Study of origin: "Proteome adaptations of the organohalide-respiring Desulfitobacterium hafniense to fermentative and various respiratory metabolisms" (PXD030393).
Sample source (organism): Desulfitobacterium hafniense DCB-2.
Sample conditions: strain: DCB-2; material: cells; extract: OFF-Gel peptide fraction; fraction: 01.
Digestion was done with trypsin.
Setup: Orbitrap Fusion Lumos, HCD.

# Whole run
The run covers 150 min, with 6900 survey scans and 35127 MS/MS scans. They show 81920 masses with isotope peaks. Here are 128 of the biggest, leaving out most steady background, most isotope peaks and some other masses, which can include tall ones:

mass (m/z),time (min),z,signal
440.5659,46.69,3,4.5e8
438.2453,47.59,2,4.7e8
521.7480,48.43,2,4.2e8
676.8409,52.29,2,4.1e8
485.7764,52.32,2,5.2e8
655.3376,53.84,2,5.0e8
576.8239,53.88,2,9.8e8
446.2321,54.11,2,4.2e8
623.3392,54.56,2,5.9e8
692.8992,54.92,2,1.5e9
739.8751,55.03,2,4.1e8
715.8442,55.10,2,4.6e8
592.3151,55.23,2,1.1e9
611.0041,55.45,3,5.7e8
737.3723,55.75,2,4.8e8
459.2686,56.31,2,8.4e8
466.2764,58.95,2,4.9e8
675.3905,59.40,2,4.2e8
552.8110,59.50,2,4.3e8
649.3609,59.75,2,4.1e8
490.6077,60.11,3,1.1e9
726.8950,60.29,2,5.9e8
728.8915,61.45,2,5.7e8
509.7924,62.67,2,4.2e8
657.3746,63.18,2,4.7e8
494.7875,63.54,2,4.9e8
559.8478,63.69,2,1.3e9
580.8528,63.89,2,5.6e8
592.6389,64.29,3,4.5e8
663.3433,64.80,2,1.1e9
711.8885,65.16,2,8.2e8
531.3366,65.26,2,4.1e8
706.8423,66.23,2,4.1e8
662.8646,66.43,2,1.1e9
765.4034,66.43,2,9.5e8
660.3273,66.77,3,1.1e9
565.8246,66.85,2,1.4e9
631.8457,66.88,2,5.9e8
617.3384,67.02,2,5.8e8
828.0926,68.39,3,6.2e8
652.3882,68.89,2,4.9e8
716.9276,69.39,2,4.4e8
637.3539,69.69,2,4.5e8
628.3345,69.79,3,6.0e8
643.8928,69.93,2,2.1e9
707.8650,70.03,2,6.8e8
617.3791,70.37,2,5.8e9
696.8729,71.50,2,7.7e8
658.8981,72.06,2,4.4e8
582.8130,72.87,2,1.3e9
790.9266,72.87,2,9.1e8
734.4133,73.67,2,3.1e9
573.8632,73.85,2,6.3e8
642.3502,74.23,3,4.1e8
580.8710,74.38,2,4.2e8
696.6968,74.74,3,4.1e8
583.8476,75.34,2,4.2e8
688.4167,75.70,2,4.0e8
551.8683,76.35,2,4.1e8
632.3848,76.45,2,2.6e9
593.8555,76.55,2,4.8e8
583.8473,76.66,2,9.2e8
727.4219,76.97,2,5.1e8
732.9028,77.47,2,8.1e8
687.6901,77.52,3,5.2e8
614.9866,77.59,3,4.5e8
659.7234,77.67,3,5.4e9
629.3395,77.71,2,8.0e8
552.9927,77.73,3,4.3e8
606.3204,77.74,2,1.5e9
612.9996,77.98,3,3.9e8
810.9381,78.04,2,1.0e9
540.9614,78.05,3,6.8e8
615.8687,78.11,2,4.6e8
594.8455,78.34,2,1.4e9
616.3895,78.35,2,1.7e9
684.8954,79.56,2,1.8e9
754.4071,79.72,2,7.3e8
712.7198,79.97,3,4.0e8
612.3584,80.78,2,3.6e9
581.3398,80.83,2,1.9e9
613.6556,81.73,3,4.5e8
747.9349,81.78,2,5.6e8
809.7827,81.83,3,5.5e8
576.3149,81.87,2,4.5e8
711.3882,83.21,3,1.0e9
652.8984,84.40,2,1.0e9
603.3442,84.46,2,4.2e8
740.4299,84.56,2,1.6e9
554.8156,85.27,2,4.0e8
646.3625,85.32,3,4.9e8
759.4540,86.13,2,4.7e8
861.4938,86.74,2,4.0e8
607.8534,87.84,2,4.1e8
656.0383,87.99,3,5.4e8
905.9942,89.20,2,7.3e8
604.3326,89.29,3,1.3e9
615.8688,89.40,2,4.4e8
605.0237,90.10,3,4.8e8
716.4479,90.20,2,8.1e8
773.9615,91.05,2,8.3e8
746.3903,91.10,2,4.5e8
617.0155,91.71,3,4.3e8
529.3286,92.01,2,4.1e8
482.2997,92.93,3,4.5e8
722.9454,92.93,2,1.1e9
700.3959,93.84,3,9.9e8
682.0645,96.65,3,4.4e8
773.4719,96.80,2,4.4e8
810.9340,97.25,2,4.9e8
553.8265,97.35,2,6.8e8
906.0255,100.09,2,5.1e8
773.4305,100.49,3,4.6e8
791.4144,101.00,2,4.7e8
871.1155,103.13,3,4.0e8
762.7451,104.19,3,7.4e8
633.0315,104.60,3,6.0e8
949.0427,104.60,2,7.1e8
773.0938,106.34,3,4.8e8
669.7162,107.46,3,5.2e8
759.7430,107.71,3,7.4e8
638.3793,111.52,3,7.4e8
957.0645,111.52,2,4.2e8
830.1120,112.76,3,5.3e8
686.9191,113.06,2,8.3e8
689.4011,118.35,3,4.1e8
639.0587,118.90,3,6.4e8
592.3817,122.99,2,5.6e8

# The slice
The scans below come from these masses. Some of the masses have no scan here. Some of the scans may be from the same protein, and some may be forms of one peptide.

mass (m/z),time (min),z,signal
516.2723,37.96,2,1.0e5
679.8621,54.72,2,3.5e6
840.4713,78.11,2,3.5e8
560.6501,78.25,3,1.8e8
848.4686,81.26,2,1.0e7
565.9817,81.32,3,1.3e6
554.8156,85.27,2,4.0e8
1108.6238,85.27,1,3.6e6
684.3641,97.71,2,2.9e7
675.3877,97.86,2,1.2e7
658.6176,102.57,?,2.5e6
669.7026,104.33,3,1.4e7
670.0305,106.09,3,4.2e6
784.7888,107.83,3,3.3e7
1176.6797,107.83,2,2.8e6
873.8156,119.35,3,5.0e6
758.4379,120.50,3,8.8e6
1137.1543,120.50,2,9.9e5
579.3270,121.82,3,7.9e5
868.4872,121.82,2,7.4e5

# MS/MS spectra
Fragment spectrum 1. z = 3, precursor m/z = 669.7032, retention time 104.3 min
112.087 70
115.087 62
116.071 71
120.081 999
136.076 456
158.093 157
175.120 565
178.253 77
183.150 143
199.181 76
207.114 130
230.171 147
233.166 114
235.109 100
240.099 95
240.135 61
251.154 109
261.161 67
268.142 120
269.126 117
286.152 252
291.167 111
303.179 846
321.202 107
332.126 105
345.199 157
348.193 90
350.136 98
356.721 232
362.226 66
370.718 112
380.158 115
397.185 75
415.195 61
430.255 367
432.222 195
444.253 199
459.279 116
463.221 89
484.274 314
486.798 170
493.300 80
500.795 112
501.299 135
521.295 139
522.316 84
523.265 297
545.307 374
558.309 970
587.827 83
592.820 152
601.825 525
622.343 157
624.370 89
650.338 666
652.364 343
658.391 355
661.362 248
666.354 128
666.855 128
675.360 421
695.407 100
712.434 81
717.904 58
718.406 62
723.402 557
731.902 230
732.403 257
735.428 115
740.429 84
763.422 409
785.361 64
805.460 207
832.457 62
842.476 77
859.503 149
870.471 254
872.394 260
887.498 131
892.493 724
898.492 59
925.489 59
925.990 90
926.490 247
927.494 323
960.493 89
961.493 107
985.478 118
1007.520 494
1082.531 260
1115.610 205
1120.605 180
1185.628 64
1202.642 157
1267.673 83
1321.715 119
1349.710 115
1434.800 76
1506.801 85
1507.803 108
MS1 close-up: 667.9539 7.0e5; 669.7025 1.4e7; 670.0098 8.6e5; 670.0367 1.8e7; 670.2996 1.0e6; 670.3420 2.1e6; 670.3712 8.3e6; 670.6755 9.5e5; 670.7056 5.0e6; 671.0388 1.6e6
Peaks accounted for:
175.120	y1 +R
303.179	y2 +Q
432.222	y3 +E
545.307	y4 +I
658.391	y5 +L
805.460	y6 +F
892.493	y7 +S
1007.520	y8 +D
1120.605	y9 +L
1267.673	y10 +F
1506.801	y13 +PAA
345.199	b1 +[TMT6plex]-D
501.299	b2 +R
251.154	b2++
740.429	b5 +PAA
370.718	b5++
887.498	b6 +F
444.253	b6++
500.795	b7++ +L
1115.610	b8 +D
558.309	b8++
1202.642	b9 +S
601.825	b9++
1349.710	b10 +F
675.360	b10++
731.902	b11++ +L
158.093	y1-NH3
286.152	y2-NH3
415.195	y3-NH3
484.274	b2-NH3
291.167	b3-NH3++
652.364	b4-NH3
723.402	b5-NH3
870.471	b6-NH3
592.820	b9-H2O++
666.354	b10-H2O++
712.434	a5
859.503	a6
1321.715	a10
207.114	internal SF-CO
233.166	internal FL-CO
235.109	internal SF
240.135	internal PAA
261.161	internal FL
332.126	internal DSF-H2O
348.193	internal SFL
350.136	internal DSF
463.221	internal FLDS
112.087	imm(R-NH3)
120.081	imm(F)
230.171	intact tag
666.855	b10-H2O++ isotope
732.403	b11++ isotope
1507.803	y13 isotope
Rank 1: [TMT6plex]-DRPAAFLDSFLIEQR, probability 0.99
Likely interfering peptide: [TMT6plex]-AGYELYPLSFDYGQR/3 at m/z 670.01, with b3 521.295, y4 523.265, b4 650.338, b5 763.422, y6 785.361, y7 872.394, b6 926.490, y8 985.478, y9 1082.531

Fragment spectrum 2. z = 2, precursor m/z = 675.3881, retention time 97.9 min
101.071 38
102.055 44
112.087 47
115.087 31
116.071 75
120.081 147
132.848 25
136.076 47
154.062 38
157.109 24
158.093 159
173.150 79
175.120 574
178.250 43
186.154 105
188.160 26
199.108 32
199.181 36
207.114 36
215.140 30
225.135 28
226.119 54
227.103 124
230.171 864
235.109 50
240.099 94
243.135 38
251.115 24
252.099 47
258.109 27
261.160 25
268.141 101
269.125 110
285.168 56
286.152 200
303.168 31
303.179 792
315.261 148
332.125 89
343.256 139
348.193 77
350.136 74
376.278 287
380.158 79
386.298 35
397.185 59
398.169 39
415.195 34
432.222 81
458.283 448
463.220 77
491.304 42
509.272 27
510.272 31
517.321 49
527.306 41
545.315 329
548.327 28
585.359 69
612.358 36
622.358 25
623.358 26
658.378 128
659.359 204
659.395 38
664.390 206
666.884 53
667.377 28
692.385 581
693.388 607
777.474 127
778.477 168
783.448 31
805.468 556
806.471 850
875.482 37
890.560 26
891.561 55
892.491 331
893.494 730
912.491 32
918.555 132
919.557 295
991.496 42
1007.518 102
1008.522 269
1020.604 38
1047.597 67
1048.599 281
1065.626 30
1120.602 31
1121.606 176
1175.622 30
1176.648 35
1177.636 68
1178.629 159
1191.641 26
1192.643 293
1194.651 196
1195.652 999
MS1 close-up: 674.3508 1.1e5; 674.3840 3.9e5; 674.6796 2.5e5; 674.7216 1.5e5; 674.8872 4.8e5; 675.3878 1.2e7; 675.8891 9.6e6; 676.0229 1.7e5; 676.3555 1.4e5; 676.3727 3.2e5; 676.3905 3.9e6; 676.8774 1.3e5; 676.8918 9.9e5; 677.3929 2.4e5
Relative to scan 1, the neutral mass is about 657.33 Da lighter. Shared peaks include that scan's y1, y2, y3, y7 and y8. Shifted by that mass: that scan's b8 to 458.283 (b2 here), b9 to 545.315 (b3 here), b10 to 692.385 (b4 here).
Peaks accounted for:
175.120	y1 +R
303.179	y2 +Q
432.222	y3 +E
892.491	y7
1007.518	y8 +D
343.256	b1 +[TMT6plex]-L
458.283	b2 +D
545.315	b3 +S
692.385	b4 +F
805.468	b5 +L
918.555	b6 +I
1047.597	b7 +E
157.109	y1-H2O
158.093	y1-NH3
285.168	y2-H2O
286.152	y2-NH3
415.195	y3-NH3
527.306	b3-H2O
315.261	a1
517.321	a3
664.390	a4
777.474	a5
890.560	a6
332.125	internal DSF-H2O
348.193	internal SFL
350.136	internal DSF
463.220	internal DSFL
101.071	imm(Q)
102.055	imm(E)
112.087	imm(R-NH3)
120.081	imm(F)
230.171	intact tag
Rank 1: [TMT6plex]-LDSFLIEQR, probability 0.99

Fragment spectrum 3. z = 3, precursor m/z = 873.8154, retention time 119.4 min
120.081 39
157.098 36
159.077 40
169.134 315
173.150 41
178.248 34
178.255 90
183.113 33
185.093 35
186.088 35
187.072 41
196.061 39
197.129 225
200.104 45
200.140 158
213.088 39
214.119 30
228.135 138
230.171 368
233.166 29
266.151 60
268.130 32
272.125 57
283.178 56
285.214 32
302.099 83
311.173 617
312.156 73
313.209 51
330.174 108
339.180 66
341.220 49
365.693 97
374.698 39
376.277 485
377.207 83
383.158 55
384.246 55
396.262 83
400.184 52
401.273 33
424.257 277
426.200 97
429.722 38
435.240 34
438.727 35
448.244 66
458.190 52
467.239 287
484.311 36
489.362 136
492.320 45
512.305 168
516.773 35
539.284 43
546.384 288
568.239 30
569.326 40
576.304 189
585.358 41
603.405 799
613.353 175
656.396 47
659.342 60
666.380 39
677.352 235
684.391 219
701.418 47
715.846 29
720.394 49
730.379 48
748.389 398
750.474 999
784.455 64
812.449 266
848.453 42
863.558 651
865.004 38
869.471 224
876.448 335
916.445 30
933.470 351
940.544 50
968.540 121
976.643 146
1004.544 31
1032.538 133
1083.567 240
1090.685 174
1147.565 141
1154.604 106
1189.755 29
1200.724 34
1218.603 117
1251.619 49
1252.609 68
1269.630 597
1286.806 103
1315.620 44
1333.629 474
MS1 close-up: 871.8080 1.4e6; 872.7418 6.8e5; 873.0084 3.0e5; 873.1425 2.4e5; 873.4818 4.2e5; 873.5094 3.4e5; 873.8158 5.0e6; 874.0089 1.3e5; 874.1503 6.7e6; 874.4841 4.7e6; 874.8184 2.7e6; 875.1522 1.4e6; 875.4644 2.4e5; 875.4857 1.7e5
Peaks accounted for:
376.277	y1 +K[TMT6plex]
489.362	y2 +L
546.384	y3 +G
603.405	y4 +G
750.474	y5 +F
863.558	y6 +I
976.643	y7 +I
1090.685	y8 +N
1189.755	y9 +V
1286.806	y10 +P
701.418	y11++ +D
377.207	b1 +[TMT6plex]-M[Oxidation]
448.244	b2 +A
576.304	b3 +Q
677.352	b4 +T
748.389	b5 +A
876.448	b6 +Q
933.470	b7 +G
1032.538	b8 +V
1147.565	b9 +D
1218.603	b10 +A
1333.629	b11 +D
384.246	b2-CH4SO
512.305	b3-CH4SO
613.353	b4-CH4SO
659.342	b4-H2O
684.391	b5-CH4SO
730.379	b5-H2O
812.449	b6-CH4SO
869.471	b7-CH4SO
916.445	b7-NH3
968.540	b8-CH4SO
1083.567	b9-CH4SO
1154.604	b10-CH4SO
1269.630	b11-CH4SO
1315.620	b11-H2O
720.394	a5
848.453	a6
1004.544	a8
157.098	internal GV
159.077	internal DA-CO
169.134	internal PV-CO
185.093	internal DP-CO
186.088	internal QG
187.072	internal DA
197.129	internal PV
200.104	internal AQ
200.140	internal NI-CO
213.088	internal DP
214.119	internal VN
228.135	internal NI
272.125	internal GVD
302.099	internal DAD
311.173	internal PVN
312.156	internal DPV
341.220	internal NII
400.184	internal QGVD
424.257	internal PVNI
426.200	internal DPVN
120.081	imm(F)
230.171	intact tag
Rank 1: [TMT6plex]-M[Oxidation]AQTAQGVDADPVNIIFGGLK[TMT6plex], probability 0.99

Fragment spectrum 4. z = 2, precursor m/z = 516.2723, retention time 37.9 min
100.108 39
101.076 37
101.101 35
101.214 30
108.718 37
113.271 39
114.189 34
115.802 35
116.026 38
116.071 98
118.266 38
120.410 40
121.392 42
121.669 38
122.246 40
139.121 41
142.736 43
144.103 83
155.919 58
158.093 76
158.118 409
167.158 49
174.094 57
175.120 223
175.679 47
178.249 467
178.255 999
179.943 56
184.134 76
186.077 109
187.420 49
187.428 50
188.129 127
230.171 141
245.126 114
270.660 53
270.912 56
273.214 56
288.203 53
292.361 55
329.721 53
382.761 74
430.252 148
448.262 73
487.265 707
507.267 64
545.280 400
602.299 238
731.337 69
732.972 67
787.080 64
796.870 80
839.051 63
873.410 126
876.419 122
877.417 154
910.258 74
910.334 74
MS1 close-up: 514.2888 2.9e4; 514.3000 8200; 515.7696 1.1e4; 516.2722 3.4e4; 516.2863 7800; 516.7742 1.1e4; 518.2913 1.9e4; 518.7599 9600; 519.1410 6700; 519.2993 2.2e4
Peaks accounted for:
175.120	y1 +R
487.265	y5
731.337	y7 +ED
430.252	b2 +[TMT6plex]-AE
545.280	b3 +D
602.299	b4 +G
158.093	y1-NH3
245.126	y2-NH3
273.214	a1
507.267	precursor-H2O++
230.171	intact tag
Rank 1: [TMT6plex]-AEDGPASR, probability 0.95

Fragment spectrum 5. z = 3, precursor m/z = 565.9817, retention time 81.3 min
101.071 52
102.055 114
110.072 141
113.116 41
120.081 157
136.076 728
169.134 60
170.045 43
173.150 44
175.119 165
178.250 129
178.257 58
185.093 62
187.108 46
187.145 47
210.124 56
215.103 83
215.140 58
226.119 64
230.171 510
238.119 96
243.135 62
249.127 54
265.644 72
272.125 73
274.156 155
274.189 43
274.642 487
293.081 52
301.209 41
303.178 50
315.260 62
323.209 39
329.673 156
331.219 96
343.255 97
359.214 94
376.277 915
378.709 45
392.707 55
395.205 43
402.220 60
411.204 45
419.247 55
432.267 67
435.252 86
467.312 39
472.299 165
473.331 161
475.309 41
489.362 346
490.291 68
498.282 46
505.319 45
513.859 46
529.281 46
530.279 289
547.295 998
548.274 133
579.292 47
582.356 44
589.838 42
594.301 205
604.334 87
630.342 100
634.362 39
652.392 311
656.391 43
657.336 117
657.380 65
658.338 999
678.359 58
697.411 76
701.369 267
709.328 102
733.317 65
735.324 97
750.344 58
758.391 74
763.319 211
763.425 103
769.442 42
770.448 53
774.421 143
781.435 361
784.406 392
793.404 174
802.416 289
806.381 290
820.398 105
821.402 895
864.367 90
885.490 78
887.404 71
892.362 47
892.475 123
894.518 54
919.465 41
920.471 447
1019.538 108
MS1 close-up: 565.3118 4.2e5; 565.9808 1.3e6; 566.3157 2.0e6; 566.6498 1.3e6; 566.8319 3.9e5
Peaks accounted for:
376.277	y1 +K[TMT6plex]
489.362	y2 +L
652.392	y3 +M[Dioxidation]
781.435	y4 +E
894.518	y5 +I
331.219	b1 +[TMT6plex]-T
432.267	b2 +T
547.295	b3 +D
701.369	b5 +PG
802.416	b6 +T
763.425	y4-H2O
529.281	b3-H2O
784.406	b6-H2O
774.421	a6
102.055	imm(E)
230.171	intact tag
Rank 1: [TMT6plex]-TTDPGTIEM[Dioxidation]LK[TMT6plex], probability 0.90

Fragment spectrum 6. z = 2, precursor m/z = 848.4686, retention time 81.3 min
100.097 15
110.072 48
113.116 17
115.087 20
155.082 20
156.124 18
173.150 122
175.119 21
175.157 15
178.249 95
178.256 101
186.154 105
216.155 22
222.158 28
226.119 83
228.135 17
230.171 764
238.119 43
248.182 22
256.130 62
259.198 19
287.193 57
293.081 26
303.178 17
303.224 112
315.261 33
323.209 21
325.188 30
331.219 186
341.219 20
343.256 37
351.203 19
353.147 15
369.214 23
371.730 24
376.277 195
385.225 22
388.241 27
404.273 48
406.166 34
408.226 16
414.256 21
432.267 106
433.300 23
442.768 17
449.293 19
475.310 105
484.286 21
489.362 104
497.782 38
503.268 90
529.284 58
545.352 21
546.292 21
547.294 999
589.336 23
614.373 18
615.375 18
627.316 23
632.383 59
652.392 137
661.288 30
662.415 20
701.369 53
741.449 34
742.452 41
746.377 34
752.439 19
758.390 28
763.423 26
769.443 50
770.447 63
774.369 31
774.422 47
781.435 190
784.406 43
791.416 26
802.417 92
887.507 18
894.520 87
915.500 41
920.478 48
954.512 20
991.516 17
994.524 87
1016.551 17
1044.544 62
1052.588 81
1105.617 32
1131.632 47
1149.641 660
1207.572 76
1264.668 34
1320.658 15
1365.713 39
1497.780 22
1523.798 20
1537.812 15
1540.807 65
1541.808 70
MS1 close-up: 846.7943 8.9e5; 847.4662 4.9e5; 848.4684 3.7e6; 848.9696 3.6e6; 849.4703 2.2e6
Same neutral mass as scan 5, in a different charge state and at about the same time. The peaks in common include scan 5's b3, b5, b6, y1, y2, y3, y4 and y5.
Peaks accounted for:
376.277	y1 +K[TMT6plex]
489.362	y2 +L
652.392	y3 +M[Dioxidation]
781.435	y4 +E
894.520	y5 +I
1052.588	y7 +GT
1149.641	y8 +P
1264.668	y9 +D
1365.713	y10 +T
331.219	b1 +[TMT6plex]-T
432.267	b2 +T
547.294	b3 +D
701.369	b5 +PG
802.417	b6 +T
915.500	b7 +I
1044.544	b8 +E
1207.572	b9 +M[Dioxidation]
1320.658	b10 +L
763.423	y4-H2O
1131.632	y8-H2O
414.256	b2-H2O
529.284	b3-H2O
784.406	b6-H2O
303.224	a1
404.273	a2
774.422	a6
887.507	a7
1016.551	a8
155.082	internal PG
238.119	internal PGT-H2O
256.130	internal PGT
293.081	internal EM[Dioxidation]
369.214	internal PGTI
406.166	internal IEM[Dioxidation]
661.288	internal PGTIEM[Dioxidation]
230.171	intact tag
Rank 1: [TMT6plex]-TTDPGTIEM[Dioxidation]LK[TMT6plex], probability 0.90

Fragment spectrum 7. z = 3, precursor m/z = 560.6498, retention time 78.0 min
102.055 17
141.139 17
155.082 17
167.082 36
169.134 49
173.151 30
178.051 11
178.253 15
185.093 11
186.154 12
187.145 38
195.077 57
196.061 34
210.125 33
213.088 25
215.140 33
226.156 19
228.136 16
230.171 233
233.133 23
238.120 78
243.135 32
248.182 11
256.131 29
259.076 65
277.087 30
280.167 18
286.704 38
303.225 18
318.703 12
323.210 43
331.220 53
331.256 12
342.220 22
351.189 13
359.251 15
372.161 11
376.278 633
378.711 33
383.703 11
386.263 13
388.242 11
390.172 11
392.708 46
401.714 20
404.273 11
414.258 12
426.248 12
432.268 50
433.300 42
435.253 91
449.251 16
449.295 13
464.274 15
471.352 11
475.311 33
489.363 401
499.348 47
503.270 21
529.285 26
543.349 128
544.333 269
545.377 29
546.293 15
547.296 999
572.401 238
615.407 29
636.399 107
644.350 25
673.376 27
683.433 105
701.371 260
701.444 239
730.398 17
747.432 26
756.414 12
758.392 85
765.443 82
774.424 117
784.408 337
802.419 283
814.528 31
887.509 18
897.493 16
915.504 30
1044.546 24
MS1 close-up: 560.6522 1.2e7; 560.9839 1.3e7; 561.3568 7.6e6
Compared with scan 6, the neutral mass is about 16.00 Da lighter. Shared peaks include that scan's b2, b3, b5, b6, b7, b8, y1 and y2. Shifted by that mass: scan 6's y3 to 636.399, y4 to 765.443.
Peaks accounted for:
376.278	y1 +K[TMT6plex]
489.363	y2 +L
636.399	y3 +M[Oxidation]
318.703	y3++
765.443	y4 +E
331.220	b1 +[TMT6plex]-T
432.268	b2 +T
547.296	b3 +D
644.350	b4 +P
701.371	b5 +G
802.419	b6 +T
915.504	b7 +I
1044.546	b8 +E
359.251	y1-NH3
471.352	y2-H2O
572.401	y3-CH4SO
286.704	y3-CH4SO++
701.444	y4-CH4SO
747.432	y4-H2O
814.528	y5-CH4SO
414.258	b2-H2O
529.285	b3-H2O
784.408	b6-H2O
897.493	b7-H2O
303.225	a1
404.273	a2
673.376	a5
774.424	a6
887.509	a7
155.082	internal PG
185.093	internal DP-CO
187.145	internal TI-CO
213.088	internal DP
215.140	internal TI
238.120	internal PGT-H2O
243.135	internal IE
256.131	internal PGT
259.076	internal EM[Oxidation]-H2O
277.087	internal EM[Oxidation]
372.161	internal IEM[Oxidation]-H2O
390.172	internal IEM[Oxidation]
102.055	imm(E)
230.171	intact tag
Rank 1: [TMT6plex]-TTDPGTIEM[Oxidation]LK[TMT6plex], probability 0.99

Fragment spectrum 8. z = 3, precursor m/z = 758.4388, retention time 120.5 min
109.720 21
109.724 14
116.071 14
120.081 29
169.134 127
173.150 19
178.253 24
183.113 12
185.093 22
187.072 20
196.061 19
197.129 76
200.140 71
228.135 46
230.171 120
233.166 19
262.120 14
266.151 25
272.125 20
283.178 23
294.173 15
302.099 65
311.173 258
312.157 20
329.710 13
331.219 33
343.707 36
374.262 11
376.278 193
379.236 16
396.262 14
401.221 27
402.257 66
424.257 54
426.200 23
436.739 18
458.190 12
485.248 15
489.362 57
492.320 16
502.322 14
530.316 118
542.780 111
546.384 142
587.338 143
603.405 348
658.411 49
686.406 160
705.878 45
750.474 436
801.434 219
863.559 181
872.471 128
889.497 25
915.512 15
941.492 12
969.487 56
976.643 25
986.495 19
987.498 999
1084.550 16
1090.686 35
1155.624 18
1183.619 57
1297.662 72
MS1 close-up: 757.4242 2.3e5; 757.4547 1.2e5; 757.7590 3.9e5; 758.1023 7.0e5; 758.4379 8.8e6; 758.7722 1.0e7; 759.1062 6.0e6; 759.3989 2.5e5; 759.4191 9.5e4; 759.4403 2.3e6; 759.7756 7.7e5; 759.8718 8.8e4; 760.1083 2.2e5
Relative to scan 3, this peptide measures about 346.13 Da lighter. The peaks in common include that scan's y1, y2, y3, y4, y5, y6, y7 and y8. Shifted by that mass: scan 3's b4 to 331.219 (b1 here), b5 to 402.257 (b2 here), b6 to 530.316 (b3 here), b7 to 587.338 (b4 here), b8 to 686.406 (b5 here).
Peaks accounted for:
376.278	y1 +K[TMT6plex]
489.362	y2 +L
546.384	y3 +G
603.405	y4 +G
750.474	y5 +F
863.559	y6 +I
976.643	y7 +I
1090.686	y8 +N
331.219	b1 +[TMT6plex]-T
402.257	b2 +A
530.316	b3 +Q
587.338	b4 +G
686.406	b5 +V
801.434	b6 +D
872.471	b7 +A
987.498	b8 +D
1084.550	b9 +P
1183.619	b10 +V
1297.662	b11 +N
969.487	b8-H2O
374.262	a2
502.322	a3
658.411	a5
1155.624	a10
169.134	internal PV-CO
187.072	internal DA
197.129	internal PV
200.140	internal NI-CO
228.135	internal NI
262.120	internal FGG
272.125	internal GVD
302.099	internal DAD
311.173	internal PVN
312.157	internal DPV
424.257	internal PVNI
426.200	internal DPVN
120.081	imm(F)
230.171	intact tag
Rank 1: [TMT6plex]-TAQGVDADPVNIIFGGLK[TMT6plex], probability 0.99

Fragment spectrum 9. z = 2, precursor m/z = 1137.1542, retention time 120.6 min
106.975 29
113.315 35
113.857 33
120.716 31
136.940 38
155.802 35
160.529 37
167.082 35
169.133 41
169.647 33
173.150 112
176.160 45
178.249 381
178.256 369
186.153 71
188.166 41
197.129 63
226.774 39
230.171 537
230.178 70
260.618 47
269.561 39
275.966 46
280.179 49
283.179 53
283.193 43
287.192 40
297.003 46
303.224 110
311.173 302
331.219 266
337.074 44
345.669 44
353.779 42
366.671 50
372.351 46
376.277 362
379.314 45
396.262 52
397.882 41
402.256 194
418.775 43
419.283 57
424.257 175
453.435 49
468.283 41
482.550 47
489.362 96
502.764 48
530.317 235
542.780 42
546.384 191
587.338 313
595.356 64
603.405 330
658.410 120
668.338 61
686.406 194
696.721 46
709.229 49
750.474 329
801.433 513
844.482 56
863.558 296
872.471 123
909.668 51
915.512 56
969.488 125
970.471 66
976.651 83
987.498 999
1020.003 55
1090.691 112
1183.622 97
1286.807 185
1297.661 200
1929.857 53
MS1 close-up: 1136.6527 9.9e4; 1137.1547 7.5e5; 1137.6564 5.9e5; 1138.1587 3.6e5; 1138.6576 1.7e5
Same neutral mass as scan 8, in a different charge state and at about the same time. Shared peaks include that scan's y1, y2, y3, y4, y5, y6, y7 and y8.
Peaks accounted for:
376.277	y1 +K[TMT6plex]
489.362	y2 +L
546.384	y3 +G
603.405	y4 +G
750.474	y5 +F
863.558	y6 +I
976.651	y7 +I
1090.691	y8 +N
1286.807	y10 +PV
331.219	b1 +[TMT6plex]-T
402.256	b2 +A
530.317	b3 +Q
587.338	b4 +G
686.406	b5 +V
801.433	b6 +D
872.471	b7 +A
987.498	b8 +D
1183.622	b10 +PV
1297.661	b11 +N
969.488	b8-H2O
970.471	b8-NH3
303.224	a1
658.410	a5
844.482	a7
169.133	internal PV-CO
197.129	internal PV
311.173	internal PVN
424.257	internal PVNI
230.171	intact tag
Rank 1: [TMT6plex]-TAQGVDADPVNIIFGGLK[TMT6plex], probability 0.99

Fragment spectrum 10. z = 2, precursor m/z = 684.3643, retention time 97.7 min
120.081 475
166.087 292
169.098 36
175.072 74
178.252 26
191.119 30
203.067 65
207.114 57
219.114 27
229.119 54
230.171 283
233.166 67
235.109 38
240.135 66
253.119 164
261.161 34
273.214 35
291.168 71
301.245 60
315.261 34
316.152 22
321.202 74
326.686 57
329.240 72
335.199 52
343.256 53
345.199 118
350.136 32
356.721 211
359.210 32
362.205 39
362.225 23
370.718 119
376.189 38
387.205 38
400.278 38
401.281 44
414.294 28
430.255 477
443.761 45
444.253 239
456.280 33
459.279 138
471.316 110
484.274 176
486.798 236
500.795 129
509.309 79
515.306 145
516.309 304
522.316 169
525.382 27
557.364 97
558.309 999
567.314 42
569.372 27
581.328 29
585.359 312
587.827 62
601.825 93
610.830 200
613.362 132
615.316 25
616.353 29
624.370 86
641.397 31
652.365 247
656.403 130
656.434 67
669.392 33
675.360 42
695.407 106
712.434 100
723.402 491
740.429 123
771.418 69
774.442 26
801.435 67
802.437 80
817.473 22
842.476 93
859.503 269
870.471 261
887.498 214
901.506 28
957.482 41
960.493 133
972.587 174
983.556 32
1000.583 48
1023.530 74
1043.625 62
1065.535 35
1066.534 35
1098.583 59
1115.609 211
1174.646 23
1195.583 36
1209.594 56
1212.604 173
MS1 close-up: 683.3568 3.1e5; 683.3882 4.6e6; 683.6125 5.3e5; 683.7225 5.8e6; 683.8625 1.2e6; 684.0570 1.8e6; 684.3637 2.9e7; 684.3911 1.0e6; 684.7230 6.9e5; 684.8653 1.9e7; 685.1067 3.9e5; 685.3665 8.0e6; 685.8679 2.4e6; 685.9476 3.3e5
Relative to scan 1, the neutral mass is about 639.37 Da lighter. The peaks in common include scan 1's b5, b5++, b6, b6++, b7++, b8, b8++ and b9++. Moved by the same mass: scan 1's y6 to 166.087 (y1 here), y7 to 253.119 (y2 here).
Peaks accounted for:
166.087	y1 +F
253.119	y2 +S
1023.530	y9
345.199	b1 +[TMT6plex]-D
669.392	b4 +RPA
740.429	b5 +A
370.718	b5++
887.498	b6 +F
444.253	b6++
1000.583	b7 +L
500.795	b7++
1115.609	b8 +D
558.309	b8++
601.825	b9++ +S
235.109	y2-H2O
350.136	y3-H2O
484.274	b2-NH3
581.328	b3-NH3
652.365	b4-NH3
723.402	b5-NH3
362.205	b5-NH3++
870.471	b6-NH3
983.556	b7-NH3
1098.583	b8-NH3
641.397	a4
712.434	a5
859.503	a6
972.587	a7
675.360	precursor-H2O++
169.098	internal PA
175.072	internal DS-CO
191.119	internal AF-CO
203.067	internal DS
219.114	internal AF
229.119	internal LD
233.166	internal FL-CO
240.135	internal PAA
261.161	internal FL
316.152	internal LDS
376.189	internal FLD
387.205	internal PAAF
615.316	internal PAAFLD
120.081	imm(F)
230.171	intact tag
Rank 1: [TMT6plex]-DRPAAFLDSF, probability 0.99

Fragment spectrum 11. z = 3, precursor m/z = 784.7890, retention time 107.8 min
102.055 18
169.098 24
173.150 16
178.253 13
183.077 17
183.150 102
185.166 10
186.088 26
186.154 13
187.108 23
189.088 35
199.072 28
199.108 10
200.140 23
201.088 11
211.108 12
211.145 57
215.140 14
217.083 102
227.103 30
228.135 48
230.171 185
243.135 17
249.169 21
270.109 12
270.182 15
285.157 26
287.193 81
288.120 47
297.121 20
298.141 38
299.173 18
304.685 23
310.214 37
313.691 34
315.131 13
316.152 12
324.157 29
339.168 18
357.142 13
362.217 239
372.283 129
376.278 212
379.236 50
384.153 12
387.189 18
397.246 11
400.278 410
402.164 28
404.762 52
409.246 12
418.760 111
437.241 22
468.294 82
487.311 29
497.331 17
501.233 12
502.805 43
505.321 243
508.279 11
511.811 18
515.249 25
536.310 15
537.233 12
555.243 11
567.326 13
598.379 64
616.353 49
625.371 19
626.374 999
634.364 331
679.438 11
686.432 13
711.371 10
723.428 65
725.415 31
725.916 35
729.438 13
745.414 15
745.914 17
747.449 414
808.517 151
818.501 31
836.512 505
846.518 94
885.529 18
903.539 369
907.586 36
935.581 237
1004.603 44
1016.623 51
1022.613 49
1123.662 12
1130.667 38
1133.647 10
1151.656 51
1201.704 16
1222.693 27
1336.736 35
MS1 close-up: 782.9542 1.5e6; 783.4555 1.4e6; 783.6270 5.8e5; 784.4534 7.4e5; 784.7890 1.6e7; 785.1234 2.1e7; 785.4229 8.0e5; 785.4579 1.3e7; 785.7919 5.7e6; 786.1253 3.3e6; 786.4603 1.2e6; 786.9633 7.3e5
Peaks accounted for:
376.278	y1 +K[TMT6plex]
505.321	y2 +E
634.364	y3 +E
747.449	y4 +I
846.518	y5 +V
903.539	y6 +G
1016.623	y7 +L
1130.667	y8 +N
1201.704	y9 +A
287.193	b1 +[TMT6plex]-G
400.278	b2 +I
497.331	b3 +P
626.374	b4 +E
723.428	b5 +P
836.512	b6 +I
935.581	b7 +V
1022.613	b8 +S
1151.656	b9 +E
1222.693	b10 +A
1336.736	b11 +N
487.311	y2-H2O
616.353	y3-H2O
729.438	y4-H2O
885.529	y6-H2O
818.501	b6-H2O
1004.603	b8-H2O
1133.647	b9-H2O
372.283	a2
598.379	a4
808.517	a6
907.586	a7
1123.662	a9
169.098	internal VS-H2O
183.077	internal EA-H2O
183.150	internal IP-CO
186.088	internal AN
187.108	internal VS
189.088	internal SE-CO
199.072	internal SE-H2O
199.108	internal PE-CO
200.140	internal NL-CO
201.088	internal EA
211.145	internal IP
215.140	internal IE-CO
217.083	internal SE
227.103	internal PE
228.135	internal NL
243.135	internal IE
270.109	internal SEA-H2O
270.182	internal LGV
285.157	internal NLG
288.120	internal SEA
297.121	internal EAN-H2O
298.141	internal VSE-H2O
299.173	internal ANL
310.214	internal PIV
315.131	internal EAN
316.152	internal VSE
324.157	internal PEP
387.189	internal VSEA
397.246	internal PIVS
402.164	internal SEAN
437.241	internal IPEP
536.310	internal PEPIV
102.055	imm(E)
230.171	intact tag
Rank 1: [TMT6plex]-GIPEPIVSEANLGVIEEK[TMT6plex], probability 0.99

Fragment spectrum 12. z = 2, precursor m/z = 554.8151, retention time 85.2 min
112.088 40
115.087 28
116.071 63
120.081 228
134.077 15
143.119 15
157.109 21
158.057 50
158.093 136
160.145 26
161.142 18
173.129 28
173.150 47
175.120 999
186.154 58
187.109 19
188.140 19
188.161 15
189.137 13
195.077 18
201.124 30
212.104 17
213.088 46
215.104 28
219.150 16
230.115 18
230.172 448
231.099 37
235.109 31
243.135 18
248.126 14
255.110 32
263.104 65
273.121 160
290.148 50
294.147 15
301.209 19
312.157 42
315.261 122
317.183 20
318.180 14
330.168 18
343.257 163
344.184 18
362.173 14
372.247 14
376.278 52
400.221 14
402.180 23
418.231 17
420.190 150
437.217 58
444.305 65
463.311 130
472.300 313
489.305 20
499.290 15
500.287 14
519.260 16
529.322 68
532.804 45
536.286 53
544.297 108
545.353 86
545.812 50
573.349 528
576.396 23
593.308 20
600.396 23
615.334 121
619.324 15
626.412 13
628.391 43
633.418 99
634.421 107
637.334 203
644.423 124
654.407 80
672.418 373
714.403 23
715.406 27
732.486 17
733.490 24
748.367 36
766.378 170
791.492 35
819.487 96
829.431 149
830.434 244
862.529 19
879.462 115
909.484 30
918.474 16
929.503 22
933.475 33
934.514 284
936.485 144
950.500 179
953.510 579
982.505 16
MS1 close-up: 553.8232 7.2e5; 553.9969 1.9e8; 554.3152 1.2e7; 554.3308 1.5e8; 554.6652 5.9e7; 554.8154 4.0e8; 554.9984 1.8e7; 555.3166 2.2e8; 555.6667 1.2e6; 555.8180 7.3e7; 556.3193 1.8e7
Peaks accounted for:
175.120	y1 +R
290.148	y2 +D
437.217	y3 +F
536.286	y4 +V
637.334	y5 +T
766.378	y6 +E
343.257	b1 +[TMT6plex]-L
472.300	b2 +E
573.349	b3 +T
672.418	b4 +V
819.487	b5 +F
934.514	b6 +D
157.109	y1-H2O
158.093	y1-NH3
273.121	y2-NH3
420.190	y3-NH3
519.260	y4-NH3
619.324	y5-H2O
748.367	y6-H2O
654.407	b4-H2O
315.261	a1
444.305	a2
545.353	a3
644.423	a4
791.492	a5
545.812	precursor-H2O++
173.129	internal TV-CO
201.124	internal TV
213.088	internal ET-H2O
231.099	internal ET
235.109	internal FD-CO
263.104	internal FD
312.157	internal ETV-H2O
330.168	internal ETV
362.173	internal VFD
112.088	imm(R-NH3)
120.081	imm(F)
230.172	intact tag
Rank 1: [TMT6plex]-LETVFDR, probability 0.99

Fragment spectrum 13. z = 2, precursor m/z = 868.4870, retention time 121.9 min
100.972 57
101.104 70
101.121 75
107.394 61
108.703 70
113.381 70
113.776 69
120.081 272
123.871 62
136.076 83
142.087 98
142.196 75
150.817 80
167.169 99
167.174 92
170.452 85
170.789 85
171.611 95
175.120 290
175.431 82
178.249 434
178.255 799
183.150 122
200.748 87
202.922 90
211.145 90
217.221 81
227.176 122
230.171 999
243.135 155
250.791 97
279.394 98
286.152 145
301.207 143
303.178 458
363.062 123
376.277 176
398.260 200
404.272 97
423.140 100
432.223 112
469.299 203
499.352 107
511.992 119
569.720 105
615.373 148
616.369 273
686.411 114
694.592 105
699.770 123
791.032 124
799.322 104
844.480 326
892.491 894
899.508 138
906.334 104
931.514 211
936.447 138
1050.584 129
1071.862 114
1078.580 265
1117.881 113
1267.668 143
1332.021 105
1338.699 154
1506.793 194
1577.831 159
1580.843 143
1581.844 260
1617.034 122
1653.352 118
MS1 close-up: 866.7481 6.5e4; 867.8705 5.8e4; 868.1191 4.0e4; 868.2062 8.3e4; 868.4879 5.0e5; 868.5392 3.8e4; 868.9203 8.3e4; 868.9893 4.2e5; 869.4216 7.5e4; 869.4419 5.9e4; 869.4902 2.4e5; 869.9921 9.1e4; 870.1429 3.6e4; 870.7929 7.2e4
Compared with scan 1, the neutral mass is about 271.13 Da lighter. Shared peaks include that scan's y1, y2, y3, y7 and y10. Moved by the same mass: that scan's b5 to 469.299 (b3 here), b6 to 616.369 (b4 here), b8 to 844.480 (b6 here), b9 to 931.514 (b7 here), b10 to 1078.580 (b8 here).
Peaks accounted for:
175.120	y1 +R
303.178	y2 +Q
432.223	y3 +E
892.491	y7
1267.668	y10 +FLD
1338.699	y11 +A
398.260	b2 +[TMT6plex]-PA
469.299	b3 +A
616.369	b4 +F
844.480	b6 +LD
931.514	b7 +S
1078.580	b8 +F
286.152	y2-NH3
1050.584	a8
120.081	imm(F)
230.171	intact tag
Rank 1: [TMT6plex]-PAAFLDSFLIEQR, probability 0.99

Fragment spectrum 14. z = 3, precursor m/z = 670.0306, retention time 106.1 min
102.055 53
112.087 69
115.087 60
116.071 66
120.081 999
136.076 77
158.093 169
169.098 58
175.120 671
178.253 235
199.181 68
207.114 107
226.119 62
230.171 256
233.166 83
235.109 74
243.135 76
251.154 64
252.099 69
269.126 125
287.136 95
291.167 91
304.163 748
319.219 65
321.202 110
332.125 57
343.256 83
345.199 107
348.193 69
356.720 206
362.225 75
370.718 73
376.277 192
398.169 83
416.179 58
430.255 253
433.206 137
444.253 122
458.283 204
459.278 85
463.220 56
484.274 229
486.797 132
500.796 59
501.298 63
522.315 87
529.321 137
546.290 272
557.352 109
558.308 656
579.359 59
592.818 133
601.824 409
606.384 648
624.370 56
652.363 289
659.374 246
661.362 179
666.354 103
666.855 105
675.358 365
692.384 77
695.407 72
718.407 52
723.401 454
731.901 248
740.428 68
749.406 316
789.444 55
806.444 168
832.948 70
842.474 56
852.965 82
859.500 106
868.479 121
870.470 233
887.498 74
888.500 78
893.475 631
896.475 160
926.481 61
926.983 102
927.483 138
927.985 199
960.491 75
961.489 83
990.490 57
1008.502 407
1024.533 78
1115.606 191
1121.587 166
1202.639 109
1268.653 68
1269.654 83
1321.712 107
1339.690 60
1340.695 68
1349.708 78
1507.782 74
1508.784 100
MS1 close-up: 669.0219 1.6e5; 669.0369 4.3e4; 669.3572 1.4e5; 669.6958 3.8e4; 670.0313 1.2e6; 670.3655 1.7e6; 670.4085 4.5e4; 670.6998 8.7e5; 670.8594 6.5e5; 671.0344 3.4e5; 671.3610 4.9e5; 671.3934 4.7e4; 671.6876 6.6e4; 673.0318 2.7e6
Compared with scan 1, the neutral mass is about 0.98 Da heavier. Recurring here: that scan's b8, b8++, b9, b9++, b10, b10++, b11++ and y1. Moved by the same mass: scan 1's y2 to 304.163, y3 to 433.206, y4 to 546.290, y5 to 659.374, y6 to 806.444.
Peaks accounted for:
175.120	y1 +R
304.163	y2 +Q[Deamidated]
433.206	y3 +E
546.290	y4 +I
659.374	y5 +L
806.444	y6 +F
893.475	y7 +S
1008.502	y8 +D
1121.587	y9 +L
1268.653	y10 +F
1339.690	y11 +A
1507.782	y13 +PA
345.199	b1 +[TMT6plex]-D
501.298	b2 +R
251.154	b2++
740.428	b5 +PAA
370.718	b5++
887.498	b6 +F
444.253	b6++
500.796	b7++ +L
1115.606	b8 +D
558.308	b8++
1202.639	b9 +S
601.824	b9++
1349.708	b10 +F
675.358	b10++
731.901	b11++ +L
852.965	b13++ +IE
158.093	y1-NH3
287.136	y2-NH3
416.179	y3-NH3
990.490	y8-H2O
484.274	b2-NH3
291.167	b3-NH3++
652.363	b4-NH3
723.401	b5-NH3
870.470	b6-NH3
592.818	b9-H2O++
666.354	b10-H2O++
859.500	a6
1321.712	a10
169.098	internal PA
207.114	internal SF-CO
235.109	internal SF
243.135	internal IE
348.193	internal SFL
463.220	internal FLDS
102.055	imm(E)
112.087	imm(R-NH3)
120.081	imm(F)
230.171	intact tag
666.855	b10-H2O++ isotope
888.500	b6 isotope
1269.654	y10 isotope
1340.695	y11 isotope
1508.784	y13 isotope
Rank 1: [TMT6plex]-DRPAAFLDSFLIEQ[Deamidated]R, probability 0.99

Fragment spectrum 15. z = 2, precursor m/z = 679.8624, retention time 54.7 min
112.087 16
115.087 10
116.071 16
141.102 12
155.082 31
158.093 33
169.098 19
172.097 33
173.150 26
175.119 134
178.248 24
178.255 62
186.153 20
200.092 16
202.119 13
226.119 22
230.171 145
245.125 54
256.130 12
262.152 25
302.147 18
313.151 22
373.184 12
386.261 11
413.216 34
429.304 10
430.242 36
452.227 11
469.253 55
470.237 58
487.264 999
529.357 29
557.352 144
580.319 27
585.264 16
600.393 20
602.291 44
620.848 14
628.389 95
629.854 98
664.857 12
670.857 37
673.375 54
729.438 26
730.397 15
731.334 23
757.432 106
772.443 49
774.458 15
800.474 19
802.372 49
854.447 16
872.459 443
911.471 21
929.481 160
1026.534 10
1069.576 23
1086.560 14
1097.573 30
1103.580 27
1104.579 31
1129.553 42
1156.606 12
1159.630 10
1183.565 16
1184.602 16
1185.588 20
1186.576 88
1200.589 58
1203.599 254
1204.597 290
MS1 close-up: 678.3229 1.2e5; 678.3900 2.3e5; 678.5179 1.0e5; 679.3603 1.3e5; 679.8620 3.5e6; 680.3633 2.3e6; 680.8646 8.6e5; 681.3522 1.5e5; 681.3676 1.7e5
Against scan 4, the neutral mass is about 327.18 Da heavier. Recurring here: scan 4's y1, y5 and y7. Moved by the same mass: that scan's b2 to 757.432 (b4 here), b3 to 872.459 (b5 here), b4 to 929.481 (b6 here).
Peaks accounted for:
175.119	y1 +R
262.152	y2 +S
430.242	y4 +PA
487.264	y5 +G
602.291	y6 +D
731.334	y7 +E
802.372	y8 +A
557.352	b2 +[TMT6plex]-VK[Succinyl]
628.389	b3 +A
757.432	b4 +E
872.459	b5 +D
929.481	b6 +G
1026.534	b7 +P
1097.573	b8 +A
1184.602	b9 +S
158.093	y1-NH3
245.125	y2-NH3
413.216	y4-NH3
469.253	y5-H2O
470.237	y5-NH3
585.264	y6-NH3
854.447	b5-H2O
911.471	b6-H2O
529.357	a2
600.393	a3
729.438	a4
1069.576	a8
1156.606	a9
670.857	precursor-H2O++
141.102	internal PA-CO
155.082	internal GP
169.098	internal PA
226.119	internal GPA
256.130	internal PAS
313.151	internal GPAS
112.087	imm(R-NH3)
230.171	intact tag
Rank 1: [TMT6plex]-VK[Succinyl]AEDGPASR, probability 0.90

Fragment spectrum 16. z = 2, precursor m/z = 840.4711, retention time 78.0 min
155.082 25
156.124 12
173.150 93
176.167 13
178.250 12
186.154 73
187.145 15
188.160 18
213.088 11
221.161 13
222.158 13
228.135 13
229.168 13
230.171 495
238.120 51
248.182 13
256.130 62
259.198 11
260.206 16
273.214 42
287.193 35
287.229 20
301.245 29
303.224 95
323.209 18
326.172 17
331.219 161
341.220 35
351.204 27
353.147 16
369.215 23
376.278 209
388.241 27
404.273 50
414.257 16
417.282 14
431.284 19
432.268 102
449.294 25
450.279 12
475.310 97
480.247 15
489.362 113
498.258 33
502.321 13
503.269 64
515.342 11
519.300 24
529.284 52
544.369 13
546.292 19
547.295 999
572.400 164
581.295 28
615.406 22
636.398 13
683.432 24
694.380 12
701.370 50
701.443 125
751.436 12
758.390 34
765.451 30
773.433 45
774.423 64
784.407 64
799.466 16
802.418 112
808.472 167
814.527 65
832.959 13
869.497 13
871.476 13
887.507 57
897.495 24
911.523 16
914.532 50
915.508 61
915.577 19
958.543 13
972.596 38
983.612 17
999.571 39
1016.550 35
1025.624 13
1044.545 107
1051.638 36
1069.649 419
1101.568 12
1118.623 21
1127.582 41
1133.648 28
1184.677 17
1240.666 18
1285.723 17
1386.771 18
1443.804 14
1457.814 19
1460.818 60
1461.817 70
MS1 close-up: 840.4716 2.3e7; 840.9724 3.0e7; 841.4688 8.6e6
The same neutral mass as scan 7, at another charge and at about the same time. Recurring here: scan 7's b3, b5, b6, b7, b8, y1, y2 and y3.
Peaks accounted for:
376.278	y1 +K[TMT6plex]
489.362	y2 +L
636.398	y3 +M[Oxidation]
1133.648	y8
331.219	b1 +[TMT6plex]-T
432.268	b2 +T
547.295	b3 +D
701.370	b5 +PG
802.418	b6 +T
915.508	b7 +I
1044.545	b8 +E
572.400	y3-CH4SO
701.443	y4-CH4SO
814.527	y5-CH4SO
915.577	y6-CH4SO
972.596	y7-CH4SO
1069.649	y8-CH4SO
1184.677	y9-CH4SO
1285.723	y10-CH4SO
414.257	b2-H2O
529.284	b3-H2O
784.407	b6-H2O
897.495	b7-H2O
1127.582	b9-CH4SO
1240.666	b10-CH4SO
303.224	a1
404.273	a2
519.300	a3
774.423	a6
887.507	a7
1016.550	a8
808.472	precursor-CH4SO++
238.120	internal PGT-H2O
256.130	internal PGT
369.215	internal PGTI
498.258	internal PGTIE
230.171	intact tag
Rank 1: [TMT6plex]-TTDPGTIEM[Oxidation]LK[TMT6plex], probability 0.99

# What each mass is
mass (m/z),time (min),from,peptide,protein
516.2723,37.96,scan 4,[TMT6plex]-AEDGPASR,Carbon monoxide dehydrogenase (B8FXA3)
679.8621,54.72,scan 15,[TMT6plex]-VK[Succinyl]AEDGPASR,Carbon monoxide dehydrogenase (B8FXA3)
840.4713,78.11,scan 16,[TMT6plex]-TTDPGTIEM[Oxidation]LK[TMT6plex],Carbon monoxide dehydrogenase (B8FXA3)
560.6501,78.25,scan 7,[TMT6plex]-TTDPGTIEM[Oxidation]LK[TMT6plex],Carbon monoxide dehydrogenase (B8FXA3)
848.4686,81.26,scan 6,[TMT6plex]-TTDPGTIEM[Dioxidation]LK[TMT6plex],Carbon monoxide dehydrogenase (B8FXA3)
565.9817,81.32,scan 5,[TMT6plex]-TTDPGTIEM[Dioxidation]LK[TMT6plex],Carbon monoxide dehydrogenase (B8FXA3)
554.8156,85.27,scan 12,[TMT6plex]-LETVFDR,Carbon monoxide dehydrogenase (B8FXA3)
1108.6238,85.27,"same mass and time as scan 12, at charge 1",[TMT6plex]-LETVFDR,Carbon monoxide dehydrogenase (B8FXA3)
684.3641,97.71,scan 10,[TMT6plex]-DRPAAFLDSF,Carbon monoxide dehydrogenase (B8FXA3)
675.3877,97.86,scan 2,[TMT6plex]-LDSFLIEQR,Carbon monoxide dehydrogenase (B8FXA3)
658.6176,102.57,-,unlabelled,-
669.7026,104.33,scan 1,[TMT6plex]-DRPAAFLDSFLIEQR,Carbon monoxide dehydrogenase (B8FXA3)
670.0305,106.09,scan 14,[TMT6plex]-DRPAAFLDSFLIEQ[Deamidated]R,Carbon monoxide dehydrogenase (B8FXA3)
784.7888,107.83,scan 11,[TMT6plex]-GIPEPIVSEANLGVIEEK[TMT6plex],Carbon monoxide dehydrogenase (B8FXA3)
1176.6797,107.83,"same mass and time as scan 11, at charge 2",[TMT6plex]-GIPEPIVSEANLGVIEEK[TMT6plex],Carbon monoxide dehydrogenase (B8FXA3)
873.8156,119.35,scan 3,[TMT6plex]-M[Oxidation]AQTAQGVDADPVNIIFGGLK[TMT6plex],Carbon monoxide dehydrogenase (B8FXA3)
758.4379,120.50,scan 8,[TMT6plex]-TAQGVDADPVNIIFGGLK[TMT6plex],Carbon monoxide dehydrogenase (B8FXA3)
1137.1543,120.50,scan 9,[TMT6plex]-TAQGVDADPVNIIFGGLK[TMT6plex],Carbon monoxide dehydrogenase (B8FXA3)
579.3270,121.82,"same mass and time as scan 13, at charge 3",[TMT6plex]-PAAFLDSFLIEQR,Carbon monoxide dehydrogenase (B8FXA3)
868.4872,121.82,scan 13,[TMT6plex]-PAAFLDSFLIEQR,Carbon monoxide dehydrogenase (B8FXA3)

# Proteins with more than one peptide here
- Scans 1, 2, 3, 4, 5, 6, 7, 8, 9, 10, 11, 12, 13, 14, 15 and 16: 11 peptides of Carbon monoxide dehydrogenase (Dhaf_2798, B8FXA3). These scans cover residues 28-38, 45-51, 78-87, 179-193, 215-235 and 256-273 of its 672 residues.